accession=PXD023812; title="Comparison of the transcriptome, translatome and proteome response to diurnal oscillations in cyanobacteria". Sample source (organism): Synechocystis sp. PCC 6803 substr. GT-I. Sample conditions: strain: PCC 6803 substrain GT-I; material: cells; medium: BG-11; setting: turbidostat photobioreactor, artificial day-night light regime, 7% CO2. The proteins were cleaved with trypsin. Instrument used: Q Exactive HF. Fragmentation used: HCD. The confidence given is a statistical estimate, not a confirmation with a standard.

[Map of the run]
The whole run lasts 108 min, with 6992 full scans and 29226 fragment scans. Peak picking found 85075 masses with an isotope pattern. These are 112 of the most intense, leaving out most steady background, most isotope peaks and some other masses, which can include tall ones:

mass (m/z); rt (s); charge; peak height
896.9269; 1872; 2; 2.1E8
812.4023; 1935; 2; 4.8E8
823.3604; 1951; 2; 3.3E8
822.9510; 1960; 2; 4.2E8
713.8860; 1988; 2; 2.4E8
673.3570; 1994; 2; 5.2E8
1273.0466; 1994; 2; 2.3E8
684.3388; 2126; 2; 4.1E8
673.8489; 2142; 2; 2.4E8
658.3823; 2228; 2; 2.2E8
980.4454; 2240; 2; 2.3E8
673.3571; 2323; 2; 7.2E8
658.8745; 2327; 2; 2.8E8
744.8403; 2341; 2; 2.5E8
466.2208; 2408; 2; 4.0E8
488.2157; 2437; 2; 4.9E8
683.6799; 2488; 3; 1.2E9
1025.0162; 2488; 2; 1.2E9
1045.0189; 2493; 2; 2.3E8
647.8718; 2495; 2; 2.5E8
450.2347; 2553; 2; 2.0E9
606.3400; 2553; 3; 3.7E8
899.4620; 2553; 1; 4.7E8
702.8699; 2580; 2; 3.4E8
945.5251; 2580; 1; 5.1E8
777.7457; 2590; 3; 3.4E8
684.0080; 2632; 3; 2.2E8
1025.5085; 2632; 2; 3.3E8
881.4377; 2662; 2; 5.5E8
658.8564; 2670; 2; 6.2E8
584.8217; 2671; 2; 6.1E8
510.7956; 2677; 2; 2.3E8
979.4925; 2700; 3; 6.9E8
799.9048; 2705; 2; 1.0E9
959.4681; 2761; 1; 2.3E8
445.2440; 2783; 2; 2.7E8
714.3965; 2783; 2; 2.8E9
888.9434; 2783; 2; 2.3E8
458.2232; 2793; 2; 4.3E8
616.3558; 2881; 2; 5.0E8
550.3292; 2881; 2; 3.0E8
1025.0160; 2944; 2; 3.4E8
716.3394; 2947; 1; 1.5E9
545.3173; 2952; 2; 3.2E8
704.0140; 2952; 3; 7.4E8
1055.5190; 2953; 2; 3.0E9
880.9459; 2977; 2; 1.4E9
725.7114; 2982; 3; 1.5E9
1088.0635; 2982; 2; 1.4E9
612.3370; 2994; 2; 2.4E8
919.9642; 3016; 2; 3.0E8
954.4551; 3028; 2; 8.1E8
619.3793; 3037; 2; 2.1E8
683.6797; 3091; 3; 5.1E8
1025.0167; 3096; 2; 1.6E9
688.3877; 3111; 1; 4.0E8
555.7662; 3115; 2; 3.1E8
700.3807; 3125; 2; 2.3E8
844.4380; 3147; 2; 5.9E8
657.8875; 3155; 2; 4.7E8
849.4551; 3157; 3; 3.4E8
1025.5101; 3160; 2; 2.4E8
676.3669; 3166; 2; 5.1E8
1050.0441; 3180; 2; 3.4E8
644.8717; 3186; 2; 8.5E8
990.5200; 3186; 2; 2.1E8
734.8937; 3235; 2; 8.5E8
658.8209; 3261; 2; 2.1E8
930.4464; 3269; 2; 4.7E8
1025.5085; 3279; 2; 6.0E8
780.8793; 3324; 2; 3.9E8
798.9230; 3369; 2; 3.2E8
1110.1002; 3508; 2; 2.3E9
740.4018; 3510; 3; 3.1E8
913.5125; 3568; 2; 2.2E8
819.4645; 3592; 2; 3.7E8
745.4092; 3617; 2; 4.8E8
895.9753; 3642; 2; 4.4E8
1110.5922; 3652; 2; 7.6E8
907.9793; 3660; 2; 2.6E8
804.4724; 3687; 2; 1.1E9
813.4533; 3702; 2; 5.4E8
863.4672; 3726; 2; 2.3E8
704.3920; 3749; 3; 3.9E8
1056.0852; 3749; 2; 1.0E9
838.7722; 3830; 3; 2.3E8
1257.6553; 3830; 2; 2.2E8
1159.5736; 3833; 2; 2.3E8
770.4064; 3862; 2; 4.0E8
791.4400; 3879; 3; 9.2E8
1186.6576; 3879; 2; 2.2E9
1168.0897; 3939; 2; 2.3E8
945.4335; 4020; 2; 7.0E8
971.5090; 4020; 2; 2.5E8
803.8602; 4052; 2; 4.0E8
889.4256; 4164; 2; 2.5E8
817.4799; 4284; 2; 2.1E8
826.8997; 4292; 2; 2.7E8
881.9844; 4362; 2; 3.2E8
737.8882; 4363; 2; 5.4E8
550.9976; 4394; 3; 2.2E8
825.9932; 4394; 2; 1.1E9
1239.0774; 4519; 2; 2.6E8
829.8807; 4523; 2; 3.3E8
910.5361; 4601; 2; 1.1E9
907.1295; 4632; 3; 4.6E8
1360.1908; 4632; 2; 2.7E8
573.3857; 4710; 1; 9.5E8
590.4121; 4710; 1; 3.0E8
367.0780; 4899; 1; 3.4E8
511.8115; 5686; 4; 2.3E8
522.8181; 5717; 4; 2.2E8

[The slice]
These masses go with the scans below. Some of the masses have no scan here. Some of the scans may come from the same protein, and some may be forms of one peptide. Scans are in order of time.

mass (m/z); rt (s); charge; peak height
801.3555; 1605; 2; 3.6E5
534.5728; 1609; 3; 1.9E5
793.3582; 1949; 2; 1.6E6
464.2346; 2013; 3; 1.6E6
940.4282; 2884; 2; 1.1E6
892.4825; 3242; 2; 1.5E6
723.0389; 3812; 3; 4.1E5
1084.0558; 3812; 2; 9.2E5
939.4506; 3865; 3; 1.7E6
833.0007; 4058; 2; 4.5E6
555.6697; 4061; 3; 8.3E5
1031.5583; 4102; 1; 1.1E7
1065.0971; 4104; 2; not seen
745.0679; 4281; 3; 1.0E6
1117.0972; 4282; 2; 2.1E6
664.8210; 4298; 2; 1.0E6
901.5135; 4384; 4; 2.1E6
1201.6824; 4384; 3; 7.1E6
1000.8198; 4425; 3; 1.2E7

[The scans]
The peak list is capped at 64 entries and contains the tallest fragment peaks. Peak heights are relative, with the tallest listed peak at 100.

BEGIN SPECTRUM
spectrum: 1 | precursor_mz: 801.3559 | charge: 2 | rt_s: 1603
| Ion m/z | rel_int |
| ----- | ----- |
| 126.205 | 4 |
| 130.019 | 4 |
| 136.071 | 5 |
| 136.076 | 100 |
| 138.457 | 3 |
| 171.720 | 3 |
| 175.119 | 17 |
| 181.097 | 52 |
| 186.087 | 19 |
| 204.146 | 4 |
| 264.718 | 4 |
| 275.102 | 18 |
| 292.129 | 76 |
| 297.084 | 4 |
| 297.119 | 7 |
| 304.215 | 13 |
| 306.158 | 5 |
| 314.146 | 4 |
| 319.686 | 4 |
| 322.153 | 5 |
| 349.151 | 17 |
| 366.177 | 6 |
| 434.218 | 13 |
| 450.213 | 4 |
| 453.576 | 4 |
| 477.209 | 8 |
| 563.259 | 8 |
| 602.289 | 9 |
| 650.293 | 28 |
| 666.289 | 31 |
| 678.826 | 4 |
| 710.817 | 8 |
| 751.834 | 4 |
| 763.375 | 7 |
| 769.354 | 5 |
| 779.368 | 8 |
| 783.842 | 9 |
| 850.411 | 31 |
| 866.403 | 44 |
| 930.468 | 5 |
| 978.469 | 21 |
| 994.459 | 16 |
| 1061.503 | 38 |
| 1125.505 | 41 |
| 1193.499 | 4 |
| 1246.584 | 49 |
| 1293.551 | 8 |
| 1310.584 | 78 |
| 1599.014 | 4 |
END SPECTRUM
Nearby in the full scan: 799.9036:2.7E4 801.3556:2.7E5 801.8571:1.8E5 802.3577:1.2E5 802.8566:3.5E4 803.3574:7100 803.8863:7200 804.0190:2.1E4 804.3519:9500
Marked peaks:
| m/z | ion |
|---|---|
| 175.119 | y1 +R |
| 306.158 | y2 +M |
| 434.218 | y3 +Q |
| 563.259 | y4 +E |
| 650.293 | y5 +S |
| 763.375 | y6 +L |
| 850.411 | y7 +S |
| 978.469 | y8 +Q |
| 1125.505 | y9 +M[Oxidation] |
| 1310.584 | y11 +GQ |
| 292.129 | b2 +YQ |
| 349.151 | b3 +G |
| 477.209 | b4 +Q |
| 1061.503 | y9-CH4SO |
| 1246.584 | y11-CH4SO |
| 1293.551 | y11-NH3 |
| 710.817 | y12-H2O 2+ |
| 275.102 | b2-NH3 |
| 769.354 | precursor-CH4SO 2+ |
| 186.087 | internal QG |
| 314.146 | internal QGQ |
| 136.076 | immonium Y |
Putative IDs:
1. YQGQM[Oxidation]QSLSEQMR 95%
From: Sll0858 protein (sll0858, P73742)

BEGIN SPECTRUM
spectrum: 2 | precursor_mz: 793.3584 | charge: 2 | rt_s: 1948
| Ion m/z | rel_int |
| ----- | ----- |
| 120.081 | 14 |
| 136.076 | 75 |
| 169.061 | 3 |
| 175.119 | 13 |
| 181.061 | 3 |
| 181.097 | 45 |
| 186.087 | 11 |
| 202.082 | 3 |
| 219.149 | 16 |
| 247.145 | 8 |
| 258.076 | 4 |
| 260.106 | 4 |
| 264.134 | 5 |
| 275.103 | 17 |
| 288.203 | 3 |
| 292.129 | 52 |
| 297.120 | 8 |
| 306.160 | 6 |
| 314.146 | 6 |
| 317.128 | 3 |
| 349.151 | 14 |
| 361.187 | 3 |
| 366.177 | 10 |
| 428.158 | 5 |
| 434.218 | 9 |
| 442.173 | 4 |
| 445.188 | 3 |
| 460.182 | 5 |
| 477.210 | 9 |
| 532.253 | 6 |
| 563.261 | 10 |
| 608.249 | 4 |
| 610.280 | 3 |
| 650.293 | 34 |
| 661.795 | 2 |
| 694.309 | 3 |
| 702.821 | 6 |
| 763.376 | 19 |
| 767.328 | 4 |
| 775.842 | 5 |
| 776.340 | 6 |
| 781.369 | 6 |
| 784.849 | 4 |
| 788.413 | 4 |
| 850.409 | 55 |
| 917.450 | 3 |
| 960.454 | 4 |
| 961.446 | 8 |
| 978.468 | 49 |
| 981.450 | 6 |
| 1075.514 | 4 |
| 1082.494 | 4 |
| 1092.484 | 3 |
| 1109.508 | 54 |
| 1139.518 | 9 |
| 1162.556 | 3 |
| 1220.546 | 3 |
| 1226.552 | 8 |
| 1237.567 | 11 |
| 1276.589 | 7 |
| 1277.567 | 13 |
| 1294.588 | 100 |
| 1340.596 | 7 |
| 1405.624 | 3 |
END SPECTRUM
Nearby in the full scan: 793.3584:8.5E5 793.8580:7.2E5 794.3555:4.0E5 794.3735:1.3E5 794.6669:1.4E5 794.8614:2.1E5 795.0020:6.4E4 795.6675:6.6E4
Relative to scan 1, the neutral mass is about 16.00 Da lighter. Recurring here: scan 1's y1, y2, y3, y4, y5, y6, y7 and y8. Shifted by that mass: that scan's y9 to 1109.508, y11 to 1294.588.
Marked peaks:
| m/z | ion |
|---|---|
| 175.119 | y1 +R |
| 306.160 | y2 +M |
| 434.218 | y3 +Q |
| 563.261 | y4 +E |
| 650.293 | y5 +S |
| 763.376 | y6 +L |
| 850.409 | y7 +S |
| 978.468 | y8 +Q |
| 1109.508 | y9 +M |
| 1237.567 | y10 +Q |
| 1294.588 | y11 +G |
| 292.129 | b2 +YQ |
| 349.151 | b3 +G |
| 477.210 | b4 +Q |
| 608.249 | b5 +M |
| 960.454 | y8-H2O |
| 961.446 | y8-NH3 |
| 1092.484 | y9-NH3 |
| 1220.546 | y10-NH3 |
| 610.280 | y10-H2O 2+ |
| 1276.589 | y11-H2O |
| 1277.567 | y11-NH3 |
| 1405.624 | y12-NH3 |
| 702.821 | y12-H2O 2+ |
| 275.103 | b2-NH3 |
| 460.182 | b4-NH3 |
| 264.134 | a2 |
| 784.849 | precursor-NH3 2+ |
| 186.087 | internal QG |
| 260.106 | internal QM |
| 314.146 | internal QGQ |
| 317.128 | internal GQM |
| 445.188 | internal QGQM |
| 136.076 | immonium Y |
Putative IDs:
1. YQGQMQSLSEQMR 99%
From: Sll0858 protein (sll0858, P73742)
Probable second peptide in the scan: FVNSGTEAC[Carbamidomethyl]M[Oxidation]SVLR (2+), giving b2 247.145, y2 288.203, b3 361.187, y6 781.369, y8 981.450, y9 1082.494, y10 1139.518, y11 1226.552, y12 1340.596

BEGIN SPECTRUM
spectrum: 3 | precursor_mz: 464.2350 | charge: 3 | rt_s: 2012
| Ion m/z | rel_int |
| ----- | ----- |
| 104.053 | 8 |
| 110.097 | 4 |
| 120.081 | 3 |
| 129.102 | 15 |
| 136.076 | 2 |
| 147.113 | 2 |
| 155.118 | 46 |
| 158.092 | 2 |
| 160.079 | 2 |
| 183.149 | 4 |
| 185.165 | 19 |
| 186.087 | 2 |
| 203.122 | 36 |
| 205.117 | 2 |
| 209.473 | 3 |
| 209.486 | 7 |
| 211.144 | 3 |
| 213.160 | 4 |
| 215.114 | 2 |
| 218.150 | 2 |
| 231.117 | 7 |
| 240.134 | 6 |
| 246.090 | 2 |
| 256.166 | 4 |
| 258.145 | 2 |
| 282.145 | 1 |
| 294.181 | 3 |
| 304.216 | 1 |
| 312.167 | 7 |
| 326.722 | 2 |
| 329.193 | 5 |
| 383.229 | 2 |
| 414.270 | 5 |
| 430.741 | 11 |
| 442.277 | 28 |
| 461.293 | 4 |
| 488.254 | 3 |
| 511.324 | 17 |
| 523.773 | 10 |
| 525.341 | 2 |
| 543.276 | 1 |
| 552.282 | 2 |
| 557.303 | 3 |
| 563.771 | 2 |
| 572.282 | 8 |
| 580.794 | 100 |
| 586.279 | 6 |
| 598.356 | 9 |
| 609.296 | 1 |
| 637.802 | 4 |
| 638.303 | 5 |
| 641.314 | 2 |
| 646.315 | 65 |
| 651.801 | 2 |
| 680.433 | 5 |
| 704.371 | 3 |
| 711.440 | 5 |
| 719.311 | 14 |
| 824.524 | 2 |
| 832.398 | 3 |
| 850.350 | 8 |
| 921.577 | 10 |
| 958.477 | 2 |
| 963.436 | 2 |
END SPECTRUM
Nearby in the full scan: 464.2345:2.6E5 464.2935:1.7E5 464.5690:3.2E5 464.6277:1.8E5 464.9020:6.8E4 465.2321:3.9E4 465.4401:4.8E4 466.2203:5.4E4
Marked peaks:
| m/z | ion |
|---|---|
| 329.193 | y3 +PRG |
| 442.277 | y4 +L |
| 557.303 | y5 +D |
| 704.371 | y6 +F |
| 430.741 | y7 2+ +R |
| 488.254 | y8 2+ +D |
| 523.773 | y9 2+ +A |
| 580.794 | y10 2+ +N |
| 646.315 | y11 2+ +M |
| 231.117 | b2 +VM |
| 215.114 | y2-NH3 |
| 312.167 | y3-NH3 |
| 958.477 | y8-NH3 |
| 572.282 | y10-NH3 2+ |
| 637.802 | y11-NH3 2+ |
| 203.122 | a2 |
| 158.092 | internal NA-CO |
| 183.149 | internal LP-CO |
| 186.087 | internal NA |
| 211.144 | internal LP |
| 246.090 | internal MN |
| 104.053 | immonium M |
| 120.081 | immonium F |
| 638.303 | y11-NH3 2+ 13C |
Putative IDs:
1. VMNADRFDLPRG 99%
From: Catalase-peroxidase (katG, P73911)
Probable second peptide in the scan: LVEKPILSPPVAK (3+), giving y1 147.113, b2 213.160, y2 218.150, y4 414.270, y5 511.324, y6 598.356, b6 680.433, y7 711.440, y8 824.524, y9 921.577

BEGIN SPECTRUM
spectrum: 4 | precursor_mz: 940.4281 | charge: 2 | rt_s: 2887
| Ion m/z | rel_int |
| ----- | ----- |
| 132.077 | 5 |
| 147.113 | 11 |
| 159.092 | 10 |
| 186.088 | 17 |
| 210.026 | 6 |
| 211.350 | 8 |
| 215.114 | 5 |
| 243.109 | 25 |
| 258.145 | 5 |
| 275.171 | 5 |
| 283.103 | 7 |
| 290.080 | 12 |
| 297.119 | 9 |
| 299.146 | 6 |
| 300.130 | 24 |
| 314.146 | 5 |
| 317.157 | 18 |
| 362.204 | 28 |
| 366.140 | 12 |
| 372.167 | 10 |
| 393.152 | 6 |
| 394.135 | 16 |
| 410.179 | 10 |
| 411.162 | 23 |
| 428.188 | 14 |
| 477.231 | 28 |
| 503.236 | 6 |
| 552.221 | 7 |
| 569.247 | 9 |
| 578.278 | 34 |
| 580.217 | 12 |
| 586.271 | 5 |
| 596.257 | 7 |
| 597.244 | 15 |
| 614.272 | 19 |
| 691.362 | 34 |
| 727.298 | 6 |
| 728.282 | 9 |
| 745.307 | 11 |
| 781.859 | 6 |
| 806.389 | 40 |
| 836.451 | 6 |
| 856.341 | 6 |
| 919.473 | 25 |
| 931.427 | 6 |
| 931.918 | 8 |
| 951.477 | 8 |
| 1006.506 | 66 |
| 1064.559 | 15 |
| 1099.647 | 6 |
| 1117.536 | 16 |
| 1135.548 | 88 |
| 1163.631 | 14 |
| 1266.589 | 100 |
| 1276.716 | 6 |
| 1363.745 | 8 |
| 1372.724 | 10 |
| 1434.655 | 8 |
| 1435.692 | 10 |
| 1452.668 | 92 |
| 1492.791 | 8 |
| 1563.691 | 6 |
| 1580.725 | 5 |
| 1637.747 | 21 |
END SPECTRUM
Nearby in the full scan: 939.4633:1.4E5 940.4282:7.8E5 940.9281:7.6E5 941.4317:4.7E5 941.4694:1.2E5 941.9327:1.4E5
Marked peaks:
| m/z | ion |
|---|---|
| 147.113 | y1 +K |
| 275.171 | y2 +Q |
| 362.204 | y3 +S |
| 477.231 | y4 +D |
| 578.278 | y5 +T |
| 691.362 | y6 +L |
| 806.389 | y7 +D |
| 919.473 | y8 +L |
| 1006.506 | y9 +S |
| 1135.548 | y10 +E |
| 1266.589 | y11 +M |
| 1452.668 | y12 +W |
| 1580.725 | y13 +Q |
| 1637.747 | y14 +G |
| 243.109 | b3 +GGQ |
| 300.130 | b4 +G |
| 428.188 | b5 +Q |
| 614.272 | b6 +W |
| 745.307 | b7 +M |
| 258.145 | y2-NH3 |
| 1117.536 | y10-H2O |
| 1434.655 | y12-H2O |
| 1563.691 | y13-NH3 |
| 781.859 | y13-H2O 2+ |
| 283.103 | b4-NH3 |
| 410.179 | b5-H2O |
| 411.162 | b5-NH3 |
| 596.257 | b6-H2O |
| 597.244 | b6-NH3 |
| 727.298 | b7-H2O |
| 728.282 | b7-NH3 |
| 856.341 | b8-H2O |
| 215.114 | a3 |
| 586.271 | a6 |
| 931.427 | precursor-H2O 2+ |
| 931.918 | precursor-NH3 2+ |
| 186.088 | internal GQ |
| 314.146 | internal QGQ |
| 372.167 | internal GQW |
| 159.092 | immonium W |
Putative IDs:
1. GGQGQWMESLDLTDSQK 99%
From: Sll0858 protein (sll0858, P73742)

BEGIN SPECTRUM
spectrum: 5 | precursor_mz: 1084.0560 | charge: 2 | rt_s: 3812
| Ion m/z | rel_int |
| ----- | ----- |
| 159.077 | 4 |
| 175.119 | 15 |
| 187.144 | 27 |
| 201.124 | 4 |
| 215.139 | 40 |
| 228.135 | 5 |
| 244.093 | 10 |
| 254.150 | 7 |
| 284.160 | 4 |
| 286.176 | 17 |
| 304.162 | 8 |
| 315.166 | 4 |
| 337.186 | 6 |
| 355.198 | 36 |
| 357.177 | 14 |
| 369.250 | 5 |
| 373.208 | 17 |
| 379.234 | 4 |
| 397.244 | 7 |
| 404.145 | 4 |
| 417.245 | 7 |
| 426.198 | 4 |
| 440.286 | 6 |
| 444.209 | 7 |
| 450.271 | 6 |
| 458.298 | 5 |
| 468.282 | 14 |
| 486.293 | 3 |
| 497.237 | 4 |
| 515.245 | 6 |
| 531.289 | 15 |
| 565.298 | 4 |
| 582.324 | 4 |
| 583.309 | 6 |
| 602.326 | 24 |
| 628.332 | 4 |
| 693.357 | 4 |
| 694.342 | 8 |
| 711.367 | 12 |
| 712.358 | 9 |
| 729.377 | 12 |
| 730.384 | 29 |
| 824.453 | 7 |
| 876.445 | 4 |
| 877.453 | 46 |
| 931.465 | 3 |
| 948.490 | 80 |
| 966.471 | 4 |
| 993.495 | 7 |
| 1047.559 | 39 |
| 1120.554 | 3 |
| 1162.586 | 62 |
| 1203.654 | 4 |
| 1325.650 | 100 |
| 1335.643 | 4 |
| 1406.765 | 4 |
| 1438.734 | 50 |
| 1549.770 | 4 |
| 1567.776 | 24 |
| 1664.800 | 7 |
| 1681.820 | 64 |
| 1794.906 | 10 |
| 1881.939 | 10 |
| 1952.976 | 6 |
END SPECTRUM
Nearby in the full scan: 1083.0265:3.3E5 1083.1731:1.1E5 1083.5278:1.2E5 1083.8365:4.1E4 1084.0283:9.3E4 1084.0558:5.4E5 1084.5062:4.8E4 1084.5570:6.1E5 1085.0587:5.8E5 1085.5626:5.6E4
Marked peaks:
| m/z | ion |
|---|---|
| 175.119 | y1 +R |
| 304.162 | y2 +E |
| 417.245 | y3 +L |
| 531.289 | y4 +N |
| 602.326 | y5 +A |
| 730.384 | y6 +Q |
| 877.453 | y7 +F |
| 948.490 | y8 +A |
| 1047.559 | y9 +V |
| 1162.586 | y10 +D |
| 1325.650 | y11 +Y |
| 1438.734 | y12 +L |
| 1567.776 | y13 +E |
| 1681.820 | y14 +N |
| 1794.906 | y15 +I |
| 1881.939 | y16 +S |
| 1952.976 | y17 +A |
| 215.139 | b2 +TL |
| 286.176 | b3 +A |
| 373.208 | b4 +S |
| 486.293 | b5 +I |
| 729.377 | b7 +NE |
| 1120.554 | b10 +LYD |
| 931.465 | y8-NH3 |
| 1549.770 | y13-H2O |
| 1664.800 | y14-NH3 |
| 355.198 | b4-H2O |
| 468.282 | b5-H2O |
| 582.324 | b6-H2O |
| 583.309 | b6-NH3 |
| 711.367 | b7-H2O |
| 712.358 | b7-NH3 |
| 824.453 | b8-H2O |
| 187.144 | a2 |
| 458.298 | a5 |
| 159.077 | internal AS |
| 201.124 | internal SI |
| 228.135 | internal IN |
| 244.093 | internal NE |
| 315.166 | internal SIN |
| 357.177 | internal INE |
| 444.209 | internal SINE |
Putative IDs:
1. TLASINELYDVAFQANLER 99%
From: 3-dehydroquinate synthase (aroB, P73997)

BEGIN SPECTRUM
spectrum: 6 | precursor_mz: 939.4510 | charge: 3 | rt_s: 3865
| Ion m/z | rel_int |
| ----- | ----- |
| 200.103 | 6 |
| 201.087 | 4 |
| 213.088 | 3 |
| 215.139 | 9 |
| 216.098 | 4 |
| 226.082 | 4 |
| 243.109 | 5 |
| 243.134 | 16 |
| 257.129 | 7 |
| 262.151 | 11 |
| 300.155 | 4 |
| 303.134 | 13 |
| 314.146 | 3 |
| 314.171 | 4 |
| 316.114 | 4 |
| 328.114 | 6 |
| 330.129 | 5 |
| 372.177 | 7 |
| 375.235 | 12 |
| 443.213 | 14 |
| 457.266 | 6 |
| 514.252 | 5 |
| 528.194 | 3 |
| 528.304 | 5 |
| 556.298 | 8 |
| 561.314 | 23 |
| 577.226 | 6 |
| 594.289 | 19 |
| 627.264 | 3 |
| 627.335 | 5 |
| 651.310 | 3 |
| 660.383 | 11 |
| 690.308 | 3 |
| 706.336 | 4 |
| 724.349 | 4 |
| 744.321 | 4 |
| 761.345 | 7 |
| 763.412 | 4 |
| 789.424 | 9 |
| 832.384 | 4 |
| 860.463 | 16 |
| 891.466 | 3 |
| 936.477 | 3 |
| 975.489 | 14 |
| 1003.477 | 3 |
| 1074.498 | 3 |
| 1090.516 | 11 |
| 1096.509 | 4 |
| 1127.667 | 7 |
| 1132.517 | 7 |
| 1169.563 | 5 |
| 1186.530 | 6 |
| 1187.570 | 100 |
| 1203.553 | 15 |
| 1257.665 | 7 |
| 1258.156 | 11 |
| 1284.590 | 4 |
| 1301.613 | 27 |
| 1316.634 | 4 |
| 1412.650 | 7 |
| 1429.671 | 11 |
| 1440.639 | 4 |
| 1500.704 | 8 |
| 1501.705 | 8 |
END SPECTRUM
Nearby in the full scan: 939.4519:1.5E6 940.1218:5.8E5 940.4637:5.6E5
Marked peaks:
| m/z | ion |
|---|---|
| 262.151 | y2 +SR |
| 375.235 | y3 +L |
| 561.314 | y4 +W |
| 660.383 | y5 +V |
| 789.424 | y6 +E |
| 860.463 | y7 +A |
| 975.489 | y8 +D |
| 1090.516 | y9 +D |
| 1187.570 | y10 +P |
| 594.289 | y10 2+ |
| 1301.613 | y11 +N |
| 651.310 | y11 2+ |
| 1429.671 | y12 +Q |
| 1500.704 | y13 +A |
| 243.134 | b2 +LE |
| 372.177 | b3 +E |
| 443.213 | b4 +A |
| 556.298 | b5 +L |
| 627.335 | b6 +A |
| 1003.477 | b9 +NFD |
| 1132.517 | b10 +E |
| 1203.553 | b11 +A |
| 1316.634 | b12 +L |
| 1169.563 | y10-H2O |
| 1284.590 | y11-NH3 |
| 1412.650 | y12-NH3 |
| 706.336 | y12-H2O 2+ |
| 724.349 | b7-NH3 |
| 1186.530 | b11-NH3 |
| 215.139 | a2 |
| 528.304 | a5 |
| 200.103 | internal AQ |
| 201.087 | internal EA |
| 213.088 | internal PD |
| 243.109 | internal QN |
| 300.155 | internal AEV |
| 314.146 | internal AQN |
| 314.171 | internal EAL |
| 316.114 | internal DEA |
| 328.114 | internal PDD |
| 330.129 | internal EEA |
| 528.194 | internal PDDAE |
| 627.264 | internal PDDAEV |
| 1501.705 | y13 13C |
Putative IDs:
1. LEEALANFDEALAQNPDDAEVWLSR 99%
From: Sll1628 protein (sll1628, P73719)

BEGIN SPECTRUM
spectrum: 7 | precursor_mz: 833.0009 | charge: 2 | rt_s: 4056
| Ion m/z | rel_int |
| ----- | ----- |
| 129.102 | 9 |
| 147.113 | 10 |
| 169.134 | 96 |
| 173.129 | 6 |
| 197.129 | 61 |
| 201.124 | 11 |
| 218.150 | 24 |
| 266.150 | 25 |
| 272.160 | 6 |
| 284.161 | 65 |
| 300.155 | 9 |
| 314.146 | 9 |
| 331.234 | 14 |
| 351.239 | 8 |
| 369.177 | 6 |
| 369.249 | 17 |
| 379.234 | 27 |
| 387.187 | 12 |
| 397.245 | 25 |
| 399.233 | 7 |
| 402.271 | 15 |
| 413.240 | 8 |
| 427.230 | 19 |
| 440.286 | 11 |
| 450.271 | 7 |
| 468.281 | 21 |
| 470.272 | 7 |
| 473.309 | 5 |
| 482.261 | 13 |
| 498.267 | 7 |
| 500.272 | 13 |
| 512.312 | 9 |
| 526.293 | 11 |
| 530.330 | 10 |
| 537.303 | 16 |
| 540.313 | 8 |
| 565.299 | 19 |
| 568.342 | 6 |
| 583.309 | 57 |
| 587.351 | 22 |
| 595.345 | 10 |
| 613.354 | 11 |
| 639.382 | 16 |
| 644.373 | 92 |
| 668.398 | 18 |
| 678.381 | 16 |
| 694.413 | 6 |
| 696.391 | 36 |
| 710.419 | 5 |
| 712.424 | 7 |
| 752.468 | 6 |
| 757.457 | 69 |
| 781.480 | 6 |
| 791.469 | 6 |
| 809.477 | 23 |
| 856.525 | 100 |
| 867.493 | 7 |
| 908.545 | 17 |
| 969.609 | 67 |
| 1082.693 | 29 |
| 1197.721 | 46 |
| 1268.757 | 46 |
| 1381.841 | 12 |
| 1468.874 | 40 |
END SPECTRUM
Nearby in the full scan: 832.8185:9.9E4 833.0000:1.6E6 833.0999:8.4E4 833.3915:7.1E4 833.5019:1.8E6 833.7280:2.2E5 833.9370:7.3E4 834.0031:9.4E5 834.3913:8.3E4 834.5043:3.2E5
Marked peaks:
| m/z | ion |
|---|---|
| 147.113 | y1 +K |
| 218.150 | y2 +A |
| 331.234 | y3 +I |
| 402.271 | y4 +A |
| 473.309 | y5 +A |
| 530.330 | y6 +G |
| 587.351 | y7 +G |
| 644.373 | y8 +G |
| 757.457 | y9 +L |
| 379.234 | y9 2+ |
| 856.525 | y10 +V |
| 969.609 | y11 +I |
| 1082.693 | y12 +L |
| 1197.721 | y13 +D |
| 1268.757 | y14 +A |
| 1381.841 | y15 +L |
| 1468.874 | y16 +S |
| 197.129 | b2 +PV |
| 284.161 | b3 +S |
| 397.245 | b4 +L |
| 468.281 | b5 +A |
| 583.309 | b6 +D |
| 696.391 | b7 +L |
| 809.477 | b8 +I |
| 908.545 | b9 +V |
| 129.102 | y1-H2O |
| 201.124 | y2-NH3 |
| 266.150 | b3-H2O |
| 450.271 | b5-H2O |
| 565.299 | b6-H2O |
| 678.381 | b7-H2O |
| 791.469 | b8-H2O |
| 169.134 | a2 |
| 369.249 | a4 |
| 440.286 | a5 |
| 668.398 | a7 |
| 781.480 | a8 |
| 272.160 | internal SLA |
| 300.155 | internal LAD |
| 387.187 | internal SLAD |
| 413.240 | internal LADL |
Putative IDs:
1. PVSLADLIVLGGGAAIAK 99%
From: Catalase-peroxidase (katG, P73911)

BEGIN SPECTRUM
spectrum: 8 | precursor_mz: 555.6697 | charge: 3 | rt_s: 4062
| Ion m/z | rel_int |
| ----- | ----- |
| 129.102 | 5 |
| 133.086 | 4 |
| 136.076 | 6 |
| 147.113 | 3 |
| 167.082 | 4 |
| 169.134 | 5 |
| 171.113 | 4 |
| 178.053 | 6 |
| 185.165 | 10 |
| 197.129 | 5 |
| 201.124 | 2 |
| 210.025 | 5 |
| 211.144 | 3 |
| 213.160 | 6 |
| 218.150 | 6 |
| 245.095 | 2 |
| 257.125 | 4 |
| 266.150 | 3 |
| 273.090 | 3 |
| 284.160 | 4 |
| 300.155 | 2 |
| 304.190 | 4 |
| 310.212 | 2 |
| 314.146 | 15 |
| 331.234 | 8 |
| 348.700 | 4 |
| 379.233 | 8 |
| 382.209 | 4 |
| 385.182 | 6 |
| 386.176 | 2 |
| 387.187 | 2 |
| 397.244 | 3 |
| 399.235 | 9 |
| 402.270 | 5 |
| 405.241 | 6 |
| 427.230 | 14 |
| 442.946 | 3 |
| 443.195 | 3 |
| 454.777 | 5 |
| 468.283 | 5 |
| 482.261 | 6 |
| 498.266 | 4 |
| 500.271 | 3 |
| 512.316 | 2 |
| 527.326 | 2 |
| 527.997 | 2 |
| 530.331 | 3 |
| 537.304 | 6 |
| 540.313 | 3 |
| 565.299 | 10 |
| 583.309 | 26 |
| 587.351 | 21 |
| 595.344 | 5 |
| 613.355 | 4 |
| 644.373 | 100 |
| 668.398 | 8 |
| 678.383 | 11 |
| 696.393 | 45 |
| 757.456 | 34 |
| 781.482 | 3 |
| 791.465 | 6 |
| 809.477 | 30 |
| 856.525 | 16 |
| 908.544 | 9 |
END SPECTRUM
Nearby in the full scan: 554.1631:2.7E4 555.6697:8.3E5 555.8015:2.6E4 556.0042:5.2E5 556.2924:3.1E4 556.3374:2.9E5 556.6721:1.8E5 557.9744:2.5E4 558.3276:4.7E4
The same neutral mass as scan 7, in a different charge state and at about the same time. Recurring here: scan 7's y3, y4, y6, y7, y8, y9, y9 2+ and y10.
Marked peaks:
| m/z | ion |
|---|---|
| 147.113 | y1 +K |
| 218.150 | y2 +A |
| 331.234 | y3 +I |
| 402.270 | y4 +A |
| 530.331 | y6 +GA |
| 587.351 | y7 +G |
| 644.373 | y8 +G |
| 757.456 | y9 +L |
| 379.233 | y9 2+ |
| 856.525 | y10 +V |
| 197.129 | b2 +PV |
| 284.160 | b3 +S |
| 397.244 | b4 +L |
| 468.283 | b5 +A |
| 583.309 | b6 +D |
| 696.393 | b7 +L |
| 809.477 | b8 +I |
| 908.544 | b9 +V |
| 129.102 | y1-H2O |
| 201.124 | y2-NH3 |
| 266.150 | b3-H2O |
| 565.299 | b6-H2O |
| 678.383 | b7-H2O |
| 791.465 | b8-H2O |
| 169.134 | a2 |
| 668.398 | a7 |
| 781.482 | a8 |
| 171.113 | internal LG |
| 185.165 | internal IV-CO |
| 213.160 | internal IV |
| 257.125 | internal GGAA |
| 300.155 | internal LAD |
| 387.187 | internal SLAD |
Putative IDs:
1. PVSLADLIVLGGGAAIAK 99%
From: Catalase-peroxidase (katG, P73911)

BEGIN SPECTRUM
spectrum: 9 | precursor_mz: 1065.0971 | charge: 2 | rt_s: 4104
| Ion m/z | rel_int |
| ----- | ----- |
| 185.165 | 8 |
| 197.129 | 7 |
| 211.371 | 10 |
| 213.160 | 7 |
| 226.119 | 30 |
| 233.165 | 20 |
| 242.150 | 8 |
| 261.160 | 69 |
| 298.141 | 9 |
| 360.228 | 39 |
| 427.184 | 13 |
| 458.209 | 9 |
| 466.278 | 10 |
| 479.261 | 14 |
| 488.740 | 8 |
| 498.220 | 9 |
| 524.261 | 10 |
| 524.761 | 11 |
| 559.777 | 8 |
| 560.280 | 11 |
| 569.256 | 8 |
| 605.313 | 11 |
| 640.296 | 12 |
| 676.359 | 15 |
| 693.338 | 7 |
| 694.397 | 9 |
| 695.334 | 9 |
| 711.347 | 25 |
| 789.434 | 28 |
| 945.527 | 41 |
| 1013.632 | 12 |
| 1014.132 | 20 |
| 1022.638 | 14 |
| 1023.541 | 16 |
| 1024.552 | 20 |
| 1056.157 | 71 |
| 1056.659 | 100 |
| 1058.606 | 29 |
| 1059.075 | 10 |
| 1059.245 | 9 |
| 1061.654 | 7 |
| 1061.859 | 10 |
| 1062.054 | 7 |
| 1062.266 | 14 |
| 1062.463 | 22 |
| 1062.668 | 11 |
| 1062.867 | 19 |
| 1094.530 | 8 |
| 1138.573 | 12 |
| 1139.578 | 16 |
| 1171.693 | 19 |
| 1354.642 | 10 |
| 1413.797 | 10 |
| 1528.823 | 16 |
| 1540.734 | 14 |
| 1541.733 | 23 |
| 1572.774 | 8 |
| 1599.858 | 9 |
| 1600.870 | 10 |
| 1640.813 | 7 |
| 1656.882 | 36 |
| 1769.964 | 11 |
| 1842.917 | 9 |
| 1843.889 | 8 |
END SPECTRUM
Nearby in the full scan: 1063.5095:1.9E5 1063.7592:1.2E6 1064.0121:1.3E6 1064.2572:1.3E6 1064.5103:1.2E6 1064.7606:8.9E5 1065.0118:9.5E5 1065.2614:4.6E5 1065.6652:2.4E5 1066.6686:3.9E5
Marked peaks:
| m/z | ion |
|---|---|
| 605.313 | y5 |
| 789.434 | y7 +LA |
| 945.527 | y9 +GV |
| 1058.606 | y10 +L |
| 1171.693 | y11 +L |
| 1413.797 | y13 +NQ |
| 1528.823 | y14 +D |
| 1599.858 | y15 +A |
| 1656.882 | y16 +G |
| 1769.964 | y17 +I |
| 261.160 | b2 +FL |
| 360.228 | b3 +V |
| 233.165 | a2 |
| 242.150 | internal IGA |
| 1600.870 | y15 13C |
Putative IDs:
1. FLVIGADNQLLGVLATEDIK 99%
From: Putative zinc metalloprotease sll0528 (sll0528, Q55518)

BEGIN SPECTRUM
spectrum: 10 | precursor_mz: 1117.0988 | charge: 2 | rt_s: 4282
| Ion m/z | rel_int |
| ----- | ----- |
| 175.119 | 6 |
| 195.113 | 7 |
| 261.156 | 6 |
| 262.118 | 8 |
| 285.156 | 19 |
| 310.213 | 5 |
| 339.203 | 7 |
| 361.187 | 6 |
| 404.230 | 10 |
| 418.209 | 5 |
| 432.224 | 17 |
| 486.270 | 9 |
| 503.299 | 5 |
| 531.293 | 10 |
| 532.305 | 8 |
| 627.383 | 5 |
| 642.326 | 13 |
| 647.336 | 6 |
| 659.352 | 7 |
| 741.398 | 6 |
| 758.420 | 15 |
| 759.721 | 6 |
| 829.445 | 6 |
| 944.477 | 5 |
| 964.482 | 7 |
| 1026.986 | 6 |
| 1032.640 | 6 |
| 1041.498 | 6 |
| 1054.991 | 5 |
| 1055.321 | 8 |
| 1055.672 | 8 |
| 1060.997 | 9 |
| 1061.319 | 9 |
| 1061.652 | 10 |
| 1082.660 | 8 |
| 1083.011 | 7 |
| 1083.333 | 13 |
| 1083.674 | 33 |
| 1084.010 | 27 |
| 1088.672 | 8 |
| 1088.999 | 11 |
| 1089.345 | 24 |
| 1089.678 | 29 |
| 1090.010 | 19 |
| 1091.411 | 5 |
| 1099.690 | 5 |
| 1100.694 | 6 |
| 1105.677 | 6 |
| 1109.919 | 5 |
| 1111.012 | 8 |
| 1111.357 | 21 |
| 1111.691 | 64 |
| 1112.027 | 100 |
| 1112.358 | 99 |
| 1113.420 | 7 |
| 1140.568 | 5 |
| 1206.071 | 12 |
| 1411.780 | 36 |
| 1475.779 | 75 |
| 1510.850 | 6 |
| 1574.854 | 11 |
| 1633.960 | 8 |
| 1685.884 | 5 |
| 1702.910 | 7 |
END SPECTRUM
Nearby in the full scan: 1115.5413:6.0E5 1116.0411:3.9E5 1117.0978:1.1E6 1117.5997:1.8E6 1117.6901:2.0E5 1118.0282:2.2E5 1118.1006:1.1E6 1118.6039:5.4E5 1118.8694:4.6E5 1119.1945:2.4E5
Marked peaks:
| m/z | ion |
|---|---|
| 261.156 | y3 +GGK |
| 532.305 | y6 +ASI |
| 647.336 | y7 +D |
| 964.482 | y10 +AM[Oxidation]V |
| 1475.779 | y15 |
| 1574.854 | y16 +V |
| 1702.910 | y17 +Q |
| 285.156 | b3 +GIN |
| 432.224 | b4 +F |
| 531.293 | b5 +V |
| 659.352 | b6 +Q |
| 758.420 | b7 +V |
| 829.445 | y9-CH4SO |
| 1411.780 | y15-CH4SO |
| 1510.850 | y16-CH4SO |
| 1685.884 | y17-NH3 |
| 642.326 | b6-NH3 |
| 741.398 | b7-NH3 |
| 404.230 | a4 |
| 503.299 | a5 |
| 361.187 | internal NFV |
Putative IDs:
1. GINFVQVPTSLLAM[Oxidation]VDASIGGK 90%
From: 3-dehydroquinate synthase (aroB, P73997)

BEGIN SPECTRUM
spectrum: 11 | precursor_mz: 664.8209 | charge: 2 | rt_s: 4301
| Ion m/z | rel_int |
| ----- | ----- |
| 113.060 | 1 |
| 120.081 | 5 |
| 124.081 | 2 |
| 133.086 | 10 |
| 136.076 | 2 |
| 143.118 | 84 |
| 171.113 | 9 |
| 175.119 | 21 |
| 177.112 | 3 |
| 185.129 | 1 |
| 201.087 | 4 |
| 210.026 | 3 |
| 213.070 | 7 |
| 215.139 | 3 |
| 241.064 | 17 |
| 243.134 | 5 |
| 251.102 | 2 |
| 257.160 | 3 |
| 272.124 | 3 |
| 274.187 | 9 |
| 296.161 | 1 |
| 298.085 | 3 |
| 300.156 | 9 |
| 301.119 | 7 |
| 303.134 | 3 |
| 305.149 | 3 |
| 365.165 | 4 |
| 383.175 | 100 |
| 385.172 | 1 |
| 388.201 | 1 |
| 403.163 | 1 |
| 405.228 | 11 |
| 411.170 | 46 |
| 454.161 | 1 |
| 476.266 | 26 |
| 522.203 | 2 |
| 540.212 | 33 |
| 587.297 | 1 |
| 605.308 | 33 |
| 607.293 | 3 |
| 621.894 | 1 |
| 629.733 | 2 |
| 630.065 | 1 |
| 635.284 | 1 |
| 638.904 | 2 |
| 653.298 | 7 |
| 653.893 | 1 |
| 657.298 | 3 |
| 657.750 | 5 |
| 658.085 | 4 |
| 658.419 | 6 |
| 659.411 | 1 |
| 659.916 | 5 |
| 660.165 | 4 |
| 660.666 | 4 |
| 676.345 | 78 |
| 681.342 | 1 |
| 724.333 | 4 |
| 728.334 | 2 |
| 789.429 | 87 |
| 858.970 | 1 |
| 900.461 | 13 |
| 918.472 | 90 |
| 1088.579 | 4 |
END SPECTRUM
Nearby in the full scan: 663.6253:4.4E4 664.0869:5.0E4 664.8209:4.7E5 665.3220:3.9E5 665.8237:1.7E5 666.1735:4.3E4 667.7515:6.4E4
Marked peaks:
| m/z | ion |
|---|---|
| 175.119 | y1 +R |
| 274.187 | y2 +V |
| 405.228 | y3 +M |
| 476.266 | y4 +A |
| 605.308 | y5 +E |
| 676.345 | y6 +A |
| 789.429 | y7 +L |
| 918.472 | y8 +E |
| 1088.579 | y10 +GI |
| 241.064 | b2 +C[Pyro-carbamidomethyl]P |
| 298.085 | b3 +G |
| 411.170 | b4 +I |
| 540.212 | b5 +E |
| 653.298 | b6 +L |
| 724.333 | b7 +A |
| 257.160 | y2-NH3 |
| 388.201 | y3-NH3 |
| 587.297 | y5-H2O |
| 900.461 | y8-H2O |
| 522.203 | b5-H2O |
| 635.284 | b6-H2O |
| 213.070 | a2 |
| 383.175 | a4 |
| 143.118 | internal GI-CO |
| 171.113 | internal GI |
| 185.129 | internal LA |
| 201.087 | internal AE |
| 215.139 | internal IE-CO |
| 243.134 | internal IE |
| 272.124 | internal AEA |
| 300.156 | internal GIE |
| 403.163 | internal AEAM |
Putative IDs:
1. C[Pyro-carbamidomethyl]PGIELAEAMVR 75%
From: UDP-N-acetyl-D-mannosaminuronic acid transferase (rffM, P74183), if the peptide is right

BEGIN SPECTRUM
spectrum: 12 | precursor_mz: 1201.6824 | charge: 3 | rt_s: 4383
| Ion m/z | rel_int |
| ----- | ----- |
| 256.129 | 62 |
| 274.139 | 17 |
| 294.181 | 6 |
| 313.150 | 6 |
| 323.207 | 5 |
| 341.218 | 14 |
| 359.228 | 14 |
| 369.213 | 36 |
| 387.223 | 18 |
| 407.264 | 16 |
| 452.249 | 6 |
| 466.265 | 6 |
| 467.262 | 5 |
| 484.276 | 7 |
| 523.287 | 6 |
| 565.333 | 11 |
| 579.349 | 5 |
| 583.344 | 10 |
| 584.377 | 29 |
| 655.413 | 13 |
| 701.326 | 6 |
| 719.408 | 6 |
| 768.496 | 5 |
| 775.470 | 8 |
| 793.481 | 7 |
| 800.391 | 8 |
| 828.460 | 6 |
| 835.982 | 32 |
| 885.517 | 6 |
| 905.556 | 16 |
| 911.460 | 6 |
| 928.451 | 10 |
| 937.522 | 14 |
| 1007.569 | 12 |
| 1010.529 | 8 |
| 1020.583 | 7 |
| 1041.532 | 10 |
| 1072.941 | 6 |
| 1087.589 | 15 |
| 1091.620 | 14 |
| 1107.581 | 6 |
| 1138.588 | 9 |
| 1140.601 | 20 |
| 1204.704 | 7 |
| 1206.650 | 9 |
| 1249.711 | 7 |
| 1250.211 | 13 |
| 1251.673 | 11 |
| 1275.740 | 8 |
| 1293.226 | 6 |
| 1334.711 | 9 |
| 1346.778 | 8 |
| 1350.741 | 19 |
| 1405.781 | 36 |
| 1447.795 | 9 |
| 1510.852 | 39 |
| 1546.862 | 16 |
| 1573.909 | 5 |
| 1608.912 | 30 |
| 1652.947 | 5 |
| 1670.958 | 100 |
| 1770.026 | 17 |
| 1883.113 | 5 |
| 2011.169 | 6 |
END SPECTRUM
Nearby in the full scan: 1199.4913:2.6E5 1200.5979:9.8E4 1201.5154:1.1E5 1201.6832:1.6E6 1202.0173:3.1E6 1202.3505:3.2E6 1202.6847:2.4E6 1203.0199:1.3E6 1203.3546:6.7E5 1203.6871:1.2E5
Marked peaks:
| m/z | ion |
|---|---|
| 584.377 | y6 |
| 655.413 | y7 +A |
| 768.496 | y8 +L |
| 905.556 | y9 +H |
| 1020.583 | y10 +D |
| 1091.620 | y11 +A |
| 1204.704 | y12 +I |
| 1275.740 | y13 +A |
| 1346.778 | y14 +A |
| 1573.909 | y17 +GGL |
| 1670.958 | y18 +P |
| 835.982 | y18 2+ |
| 1770.026 | y19 +V |
| 885.517 | y19 2+ |
| 1883.113 | y20 +I |
| 2011.169 | y21 +Q |
| 1249.711 | y25 2+ |
| 1293.226 | y26 2+ +S |
| 1405.781 | y28 2+ +PQ |
| 1510.852 | y30 2+ +PL |
| 1608.912 | y32 2+ +PV |
| 274.139 | b3 +ATT |
| 387.223 | b4 +I |
| 484.276 | b5 +P |
| 583.344 | b6 +V |
| 793.481 | b8 +PL |
| 1652.947 | y18-H2O |
| 256.129 | b3-H2O |
| 369.213 | b4-H2O |
| 466.265 | b5-H2O |
| 565.333 | b6-H2O |
| 775.470 | b8-H2O |
| 359.228 | a4 |
| 294.181 | internal PVP |
| 313.150 | internal PQS |
| 341.218 | internal VQI |
| 407.264 | internal IPVP |
| 467.262 | internal PGGLAA |
| 523.287 | internal PLPQS |
| 701.326 | internal PQSPYQ |
| 1250.211 | y25 2+ 13C |
Putative IDs:
1. ATTIPVPLPQSPYQVQIVPGGLAAIADHLAPLGLGK 99%
From: 3-dehydroquinate synthase (aroB, P73997)

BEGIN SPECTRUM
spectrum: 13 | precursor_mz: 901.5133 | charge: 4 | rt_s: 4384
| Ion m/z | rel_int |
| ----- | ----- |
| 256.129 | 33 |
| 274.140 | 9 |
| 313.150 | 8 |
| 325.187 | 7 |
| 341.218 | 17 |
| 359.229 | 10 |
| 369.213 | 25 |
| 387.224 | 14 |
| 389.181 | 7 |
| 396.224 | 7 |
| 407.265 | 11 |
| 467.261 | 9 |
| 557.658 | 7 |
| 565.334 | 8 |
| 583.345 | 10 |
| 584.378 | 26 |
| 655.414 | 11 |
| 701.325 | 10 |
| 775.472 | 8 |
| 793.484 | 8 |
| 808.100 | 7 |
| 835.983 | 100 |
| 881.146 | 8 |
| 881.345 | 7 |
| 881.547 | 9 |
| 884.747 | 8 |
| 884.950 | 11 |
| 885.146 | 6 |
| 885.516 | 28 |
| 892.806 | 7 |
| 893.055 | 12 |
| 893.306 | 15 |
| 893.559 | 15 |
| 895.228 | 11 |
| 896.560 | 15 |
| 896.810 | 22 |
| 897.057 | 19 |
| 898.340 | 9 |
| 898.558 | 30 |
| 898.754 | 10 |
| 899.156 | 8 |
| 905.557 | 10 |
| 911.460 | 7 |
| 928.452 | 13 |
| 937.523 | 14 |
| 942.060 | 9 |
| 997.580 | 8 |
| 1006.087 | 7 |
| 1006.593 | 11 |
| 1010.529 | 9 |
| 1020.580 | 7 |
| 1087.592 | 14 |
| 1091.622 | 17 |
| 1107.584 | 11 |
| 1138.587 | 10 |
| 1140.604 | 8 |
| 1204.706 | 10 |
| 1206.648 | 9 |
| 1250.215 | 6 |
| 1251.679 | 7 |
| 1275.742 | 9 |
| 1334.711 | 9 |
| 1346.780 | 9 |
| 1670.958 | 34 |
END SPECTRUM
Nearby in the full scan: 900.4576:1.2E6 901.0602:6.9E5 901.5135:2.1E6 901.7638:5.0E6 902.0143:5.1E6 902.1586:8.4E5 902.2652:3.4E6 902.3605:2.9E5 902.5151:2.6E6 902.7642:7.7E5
Same neutral mass as scan 12, in a different charge state and at about the same time. The peaks in common include that scan's y10, y11, y12, y13, y14, y18, y18 2+ and y19 2+.
Marked peaks:
| m/z | ion |
|---|---|
| 584.378 | y6 |
| 655.414 | y7 +A |
| 905.557 | y9 +HL |
| 1020.580 | y10 +D |
| 1091.622 | y11 +A |
| 1204.706 | y12 +I |
| 1275.742 | y13 +A |
| 1346.780 | y14 +A |
| 1670.958 | y18 |
| 835.983 | y18 2+ |
| 557.658 | y18 3+ |
| 885.516 | y19 2+ +V |
| 942.060 | y20 2+ +I |
| 1006.087 | y21 2+ +Q |
| 937.523 | y28 3+ |
| 274.140 | b3 +ATT |
| 387.224 | b4 +I |
| 583.345 | b6 +PV |
| 793.484 | b8 +PL |
| 997.580 | y21-NH3 2+ |
| 256.129 | b3-H2O |
| 369.213 | b4-H2O |
| 565.334 | b6-H2O |
| 775.472 | b8-H2O |
| 359.229 | a4 |
| 313.150 | internal PQS |
| 325.187 | internal PGGL |
| 341.218 | internal VQI |
| 389.181 | internal PYQ |
| 396.224 | internal PGGLA |
| 407.265 | internal IPVP |
| 467.261 | internal PGGLAA |
| 701.325 | internal PQSPYQ |
| 1006.593 | y21 2+ 13C |
Putative IDs:
1. ATTIPVPLPQSPYQVQIVPGGLAAIADHLAPLGLGK 90%
From: 3-dehydroquinate synthase (aroB, P73997)

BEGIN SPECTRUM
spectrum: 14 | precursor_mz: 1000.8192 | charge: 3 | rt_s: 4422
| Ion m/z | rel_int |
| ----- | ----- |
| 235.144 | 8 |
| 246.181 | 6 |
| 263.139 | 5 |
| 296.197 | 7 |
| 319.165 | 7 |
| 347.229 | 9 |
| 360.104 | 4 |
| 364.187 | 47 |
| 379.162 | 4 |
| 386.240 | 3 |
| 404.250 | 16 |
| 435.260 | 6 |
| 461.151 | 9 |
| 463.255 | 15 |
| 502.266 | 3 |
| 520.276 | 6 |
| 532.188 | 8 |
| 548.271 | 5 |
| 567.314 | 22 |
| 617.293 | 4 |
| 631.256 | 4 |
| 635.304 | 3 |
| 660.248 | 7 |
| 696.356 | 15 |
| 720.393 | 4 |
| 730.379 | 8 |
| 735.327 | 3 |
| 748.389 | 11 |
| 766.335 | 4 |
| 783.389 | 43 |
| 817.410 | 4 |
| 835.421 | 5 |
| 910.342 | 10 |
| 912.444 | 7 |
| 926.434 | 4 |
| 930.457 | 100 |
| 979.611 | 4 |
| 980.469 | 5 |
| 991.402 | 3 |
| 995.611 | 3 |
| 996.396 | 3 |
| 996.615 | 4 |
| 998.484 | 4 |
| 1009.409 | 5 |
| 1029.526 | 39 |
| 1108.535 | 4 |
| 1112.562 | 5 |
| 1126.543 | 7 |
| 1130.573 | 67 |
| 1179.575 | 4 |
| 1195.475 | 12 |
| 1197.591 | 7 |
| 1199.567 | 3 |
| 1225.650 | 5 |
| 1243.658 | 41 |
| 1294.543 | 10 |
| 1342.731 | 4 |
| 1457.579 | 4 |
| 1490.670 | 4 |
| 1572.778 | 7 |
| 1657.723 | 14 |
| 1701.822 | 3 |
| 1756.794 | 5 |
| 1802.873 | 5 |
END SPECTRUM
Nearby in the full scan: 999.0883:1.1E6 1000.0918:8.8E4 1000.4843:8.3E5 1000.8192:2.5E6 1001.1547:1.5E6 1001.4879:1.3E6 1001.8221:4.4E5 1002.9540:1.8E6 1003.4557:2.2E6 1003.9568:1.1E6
Marked peaks: none made
Putative IDs: no peptide assigned

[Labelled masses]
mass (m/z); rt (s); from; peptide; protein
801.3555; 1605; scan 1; YQGQM[Oxidation]QSLSEQMR; Sll0858 protein (P73742)
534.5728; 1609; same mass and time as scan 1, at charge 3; YQGQM[Oxidation]QSLSEQMR; Sll0858 protein (P73742)
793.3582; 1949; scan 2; YQGQMQSLSEQMR; Sll0858 protein (P73742)
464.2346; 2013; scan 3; VMNADRFDLPRG; katG
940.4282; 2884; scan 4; GGQGQWMESLDLTDSQK; Sll0858 protein (P73742)
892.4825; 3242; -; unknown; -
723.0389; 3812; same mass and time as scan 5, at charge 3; TLASINELYDVAFQANLER; aroB
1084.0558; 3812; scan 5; TLASINELYDVAFQANLER; aroB
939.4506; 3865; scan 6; LEEALANFDEALAQNPDDAEVWLSR; Sll1628 protein (P73719)
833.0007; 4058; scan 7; PVSLADLIVLGGGAAIAK; katG
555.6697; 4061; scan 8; PVSLADLIVLGGGAAIAK; katG
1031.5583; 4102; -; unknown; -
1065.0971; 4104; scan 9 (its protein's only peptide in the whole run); FLVIGADNQLLGVLATEDIK; sll0528 (rests on one peptide)
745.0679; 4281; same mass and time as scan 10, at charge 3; GINFVQVPTSLLAM[Oxidation]VDASIGGK; aroB
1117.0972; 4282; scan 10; GINFVQVPTSLLAM[Oxidation]VDASIGGK; aroB
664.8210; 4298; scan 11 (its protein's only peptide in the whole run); C[Pyro-carbamidomethyl]PGIELAEAMVR (uncertain); rffM, if the peptide is right (rests on one peptide)
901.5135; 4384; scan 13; ATTIPVPLPQSPYQVQIVPGGLAAIADHLAPLGLGK; aroB
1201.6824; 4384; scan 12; ATTIPVPLPQSPYQVQIVPGGLAAIADHLAPLGLGK; aroB
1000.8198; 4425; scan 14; unknown; -

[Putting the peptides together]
- Scans 1, 2 and 4: 2 peptides of Sll0858 protein (sll0858, P73742). These scans cover residues 82-98 and 108-120 of its 197 residues.
- Scans 3, 7 and 8: 2 peptides of Catalase-peroxidase (katG, P73911). These scans cover residues 550-567 and 743-754 of its 754 residues.
- Scans 5, 10, 12 and 13: 3 peptides of 3-dehydroquinate synthase (aroB, P73997). These scans cover residues 2-37, 79-97 and 123-144 of its 361 residues.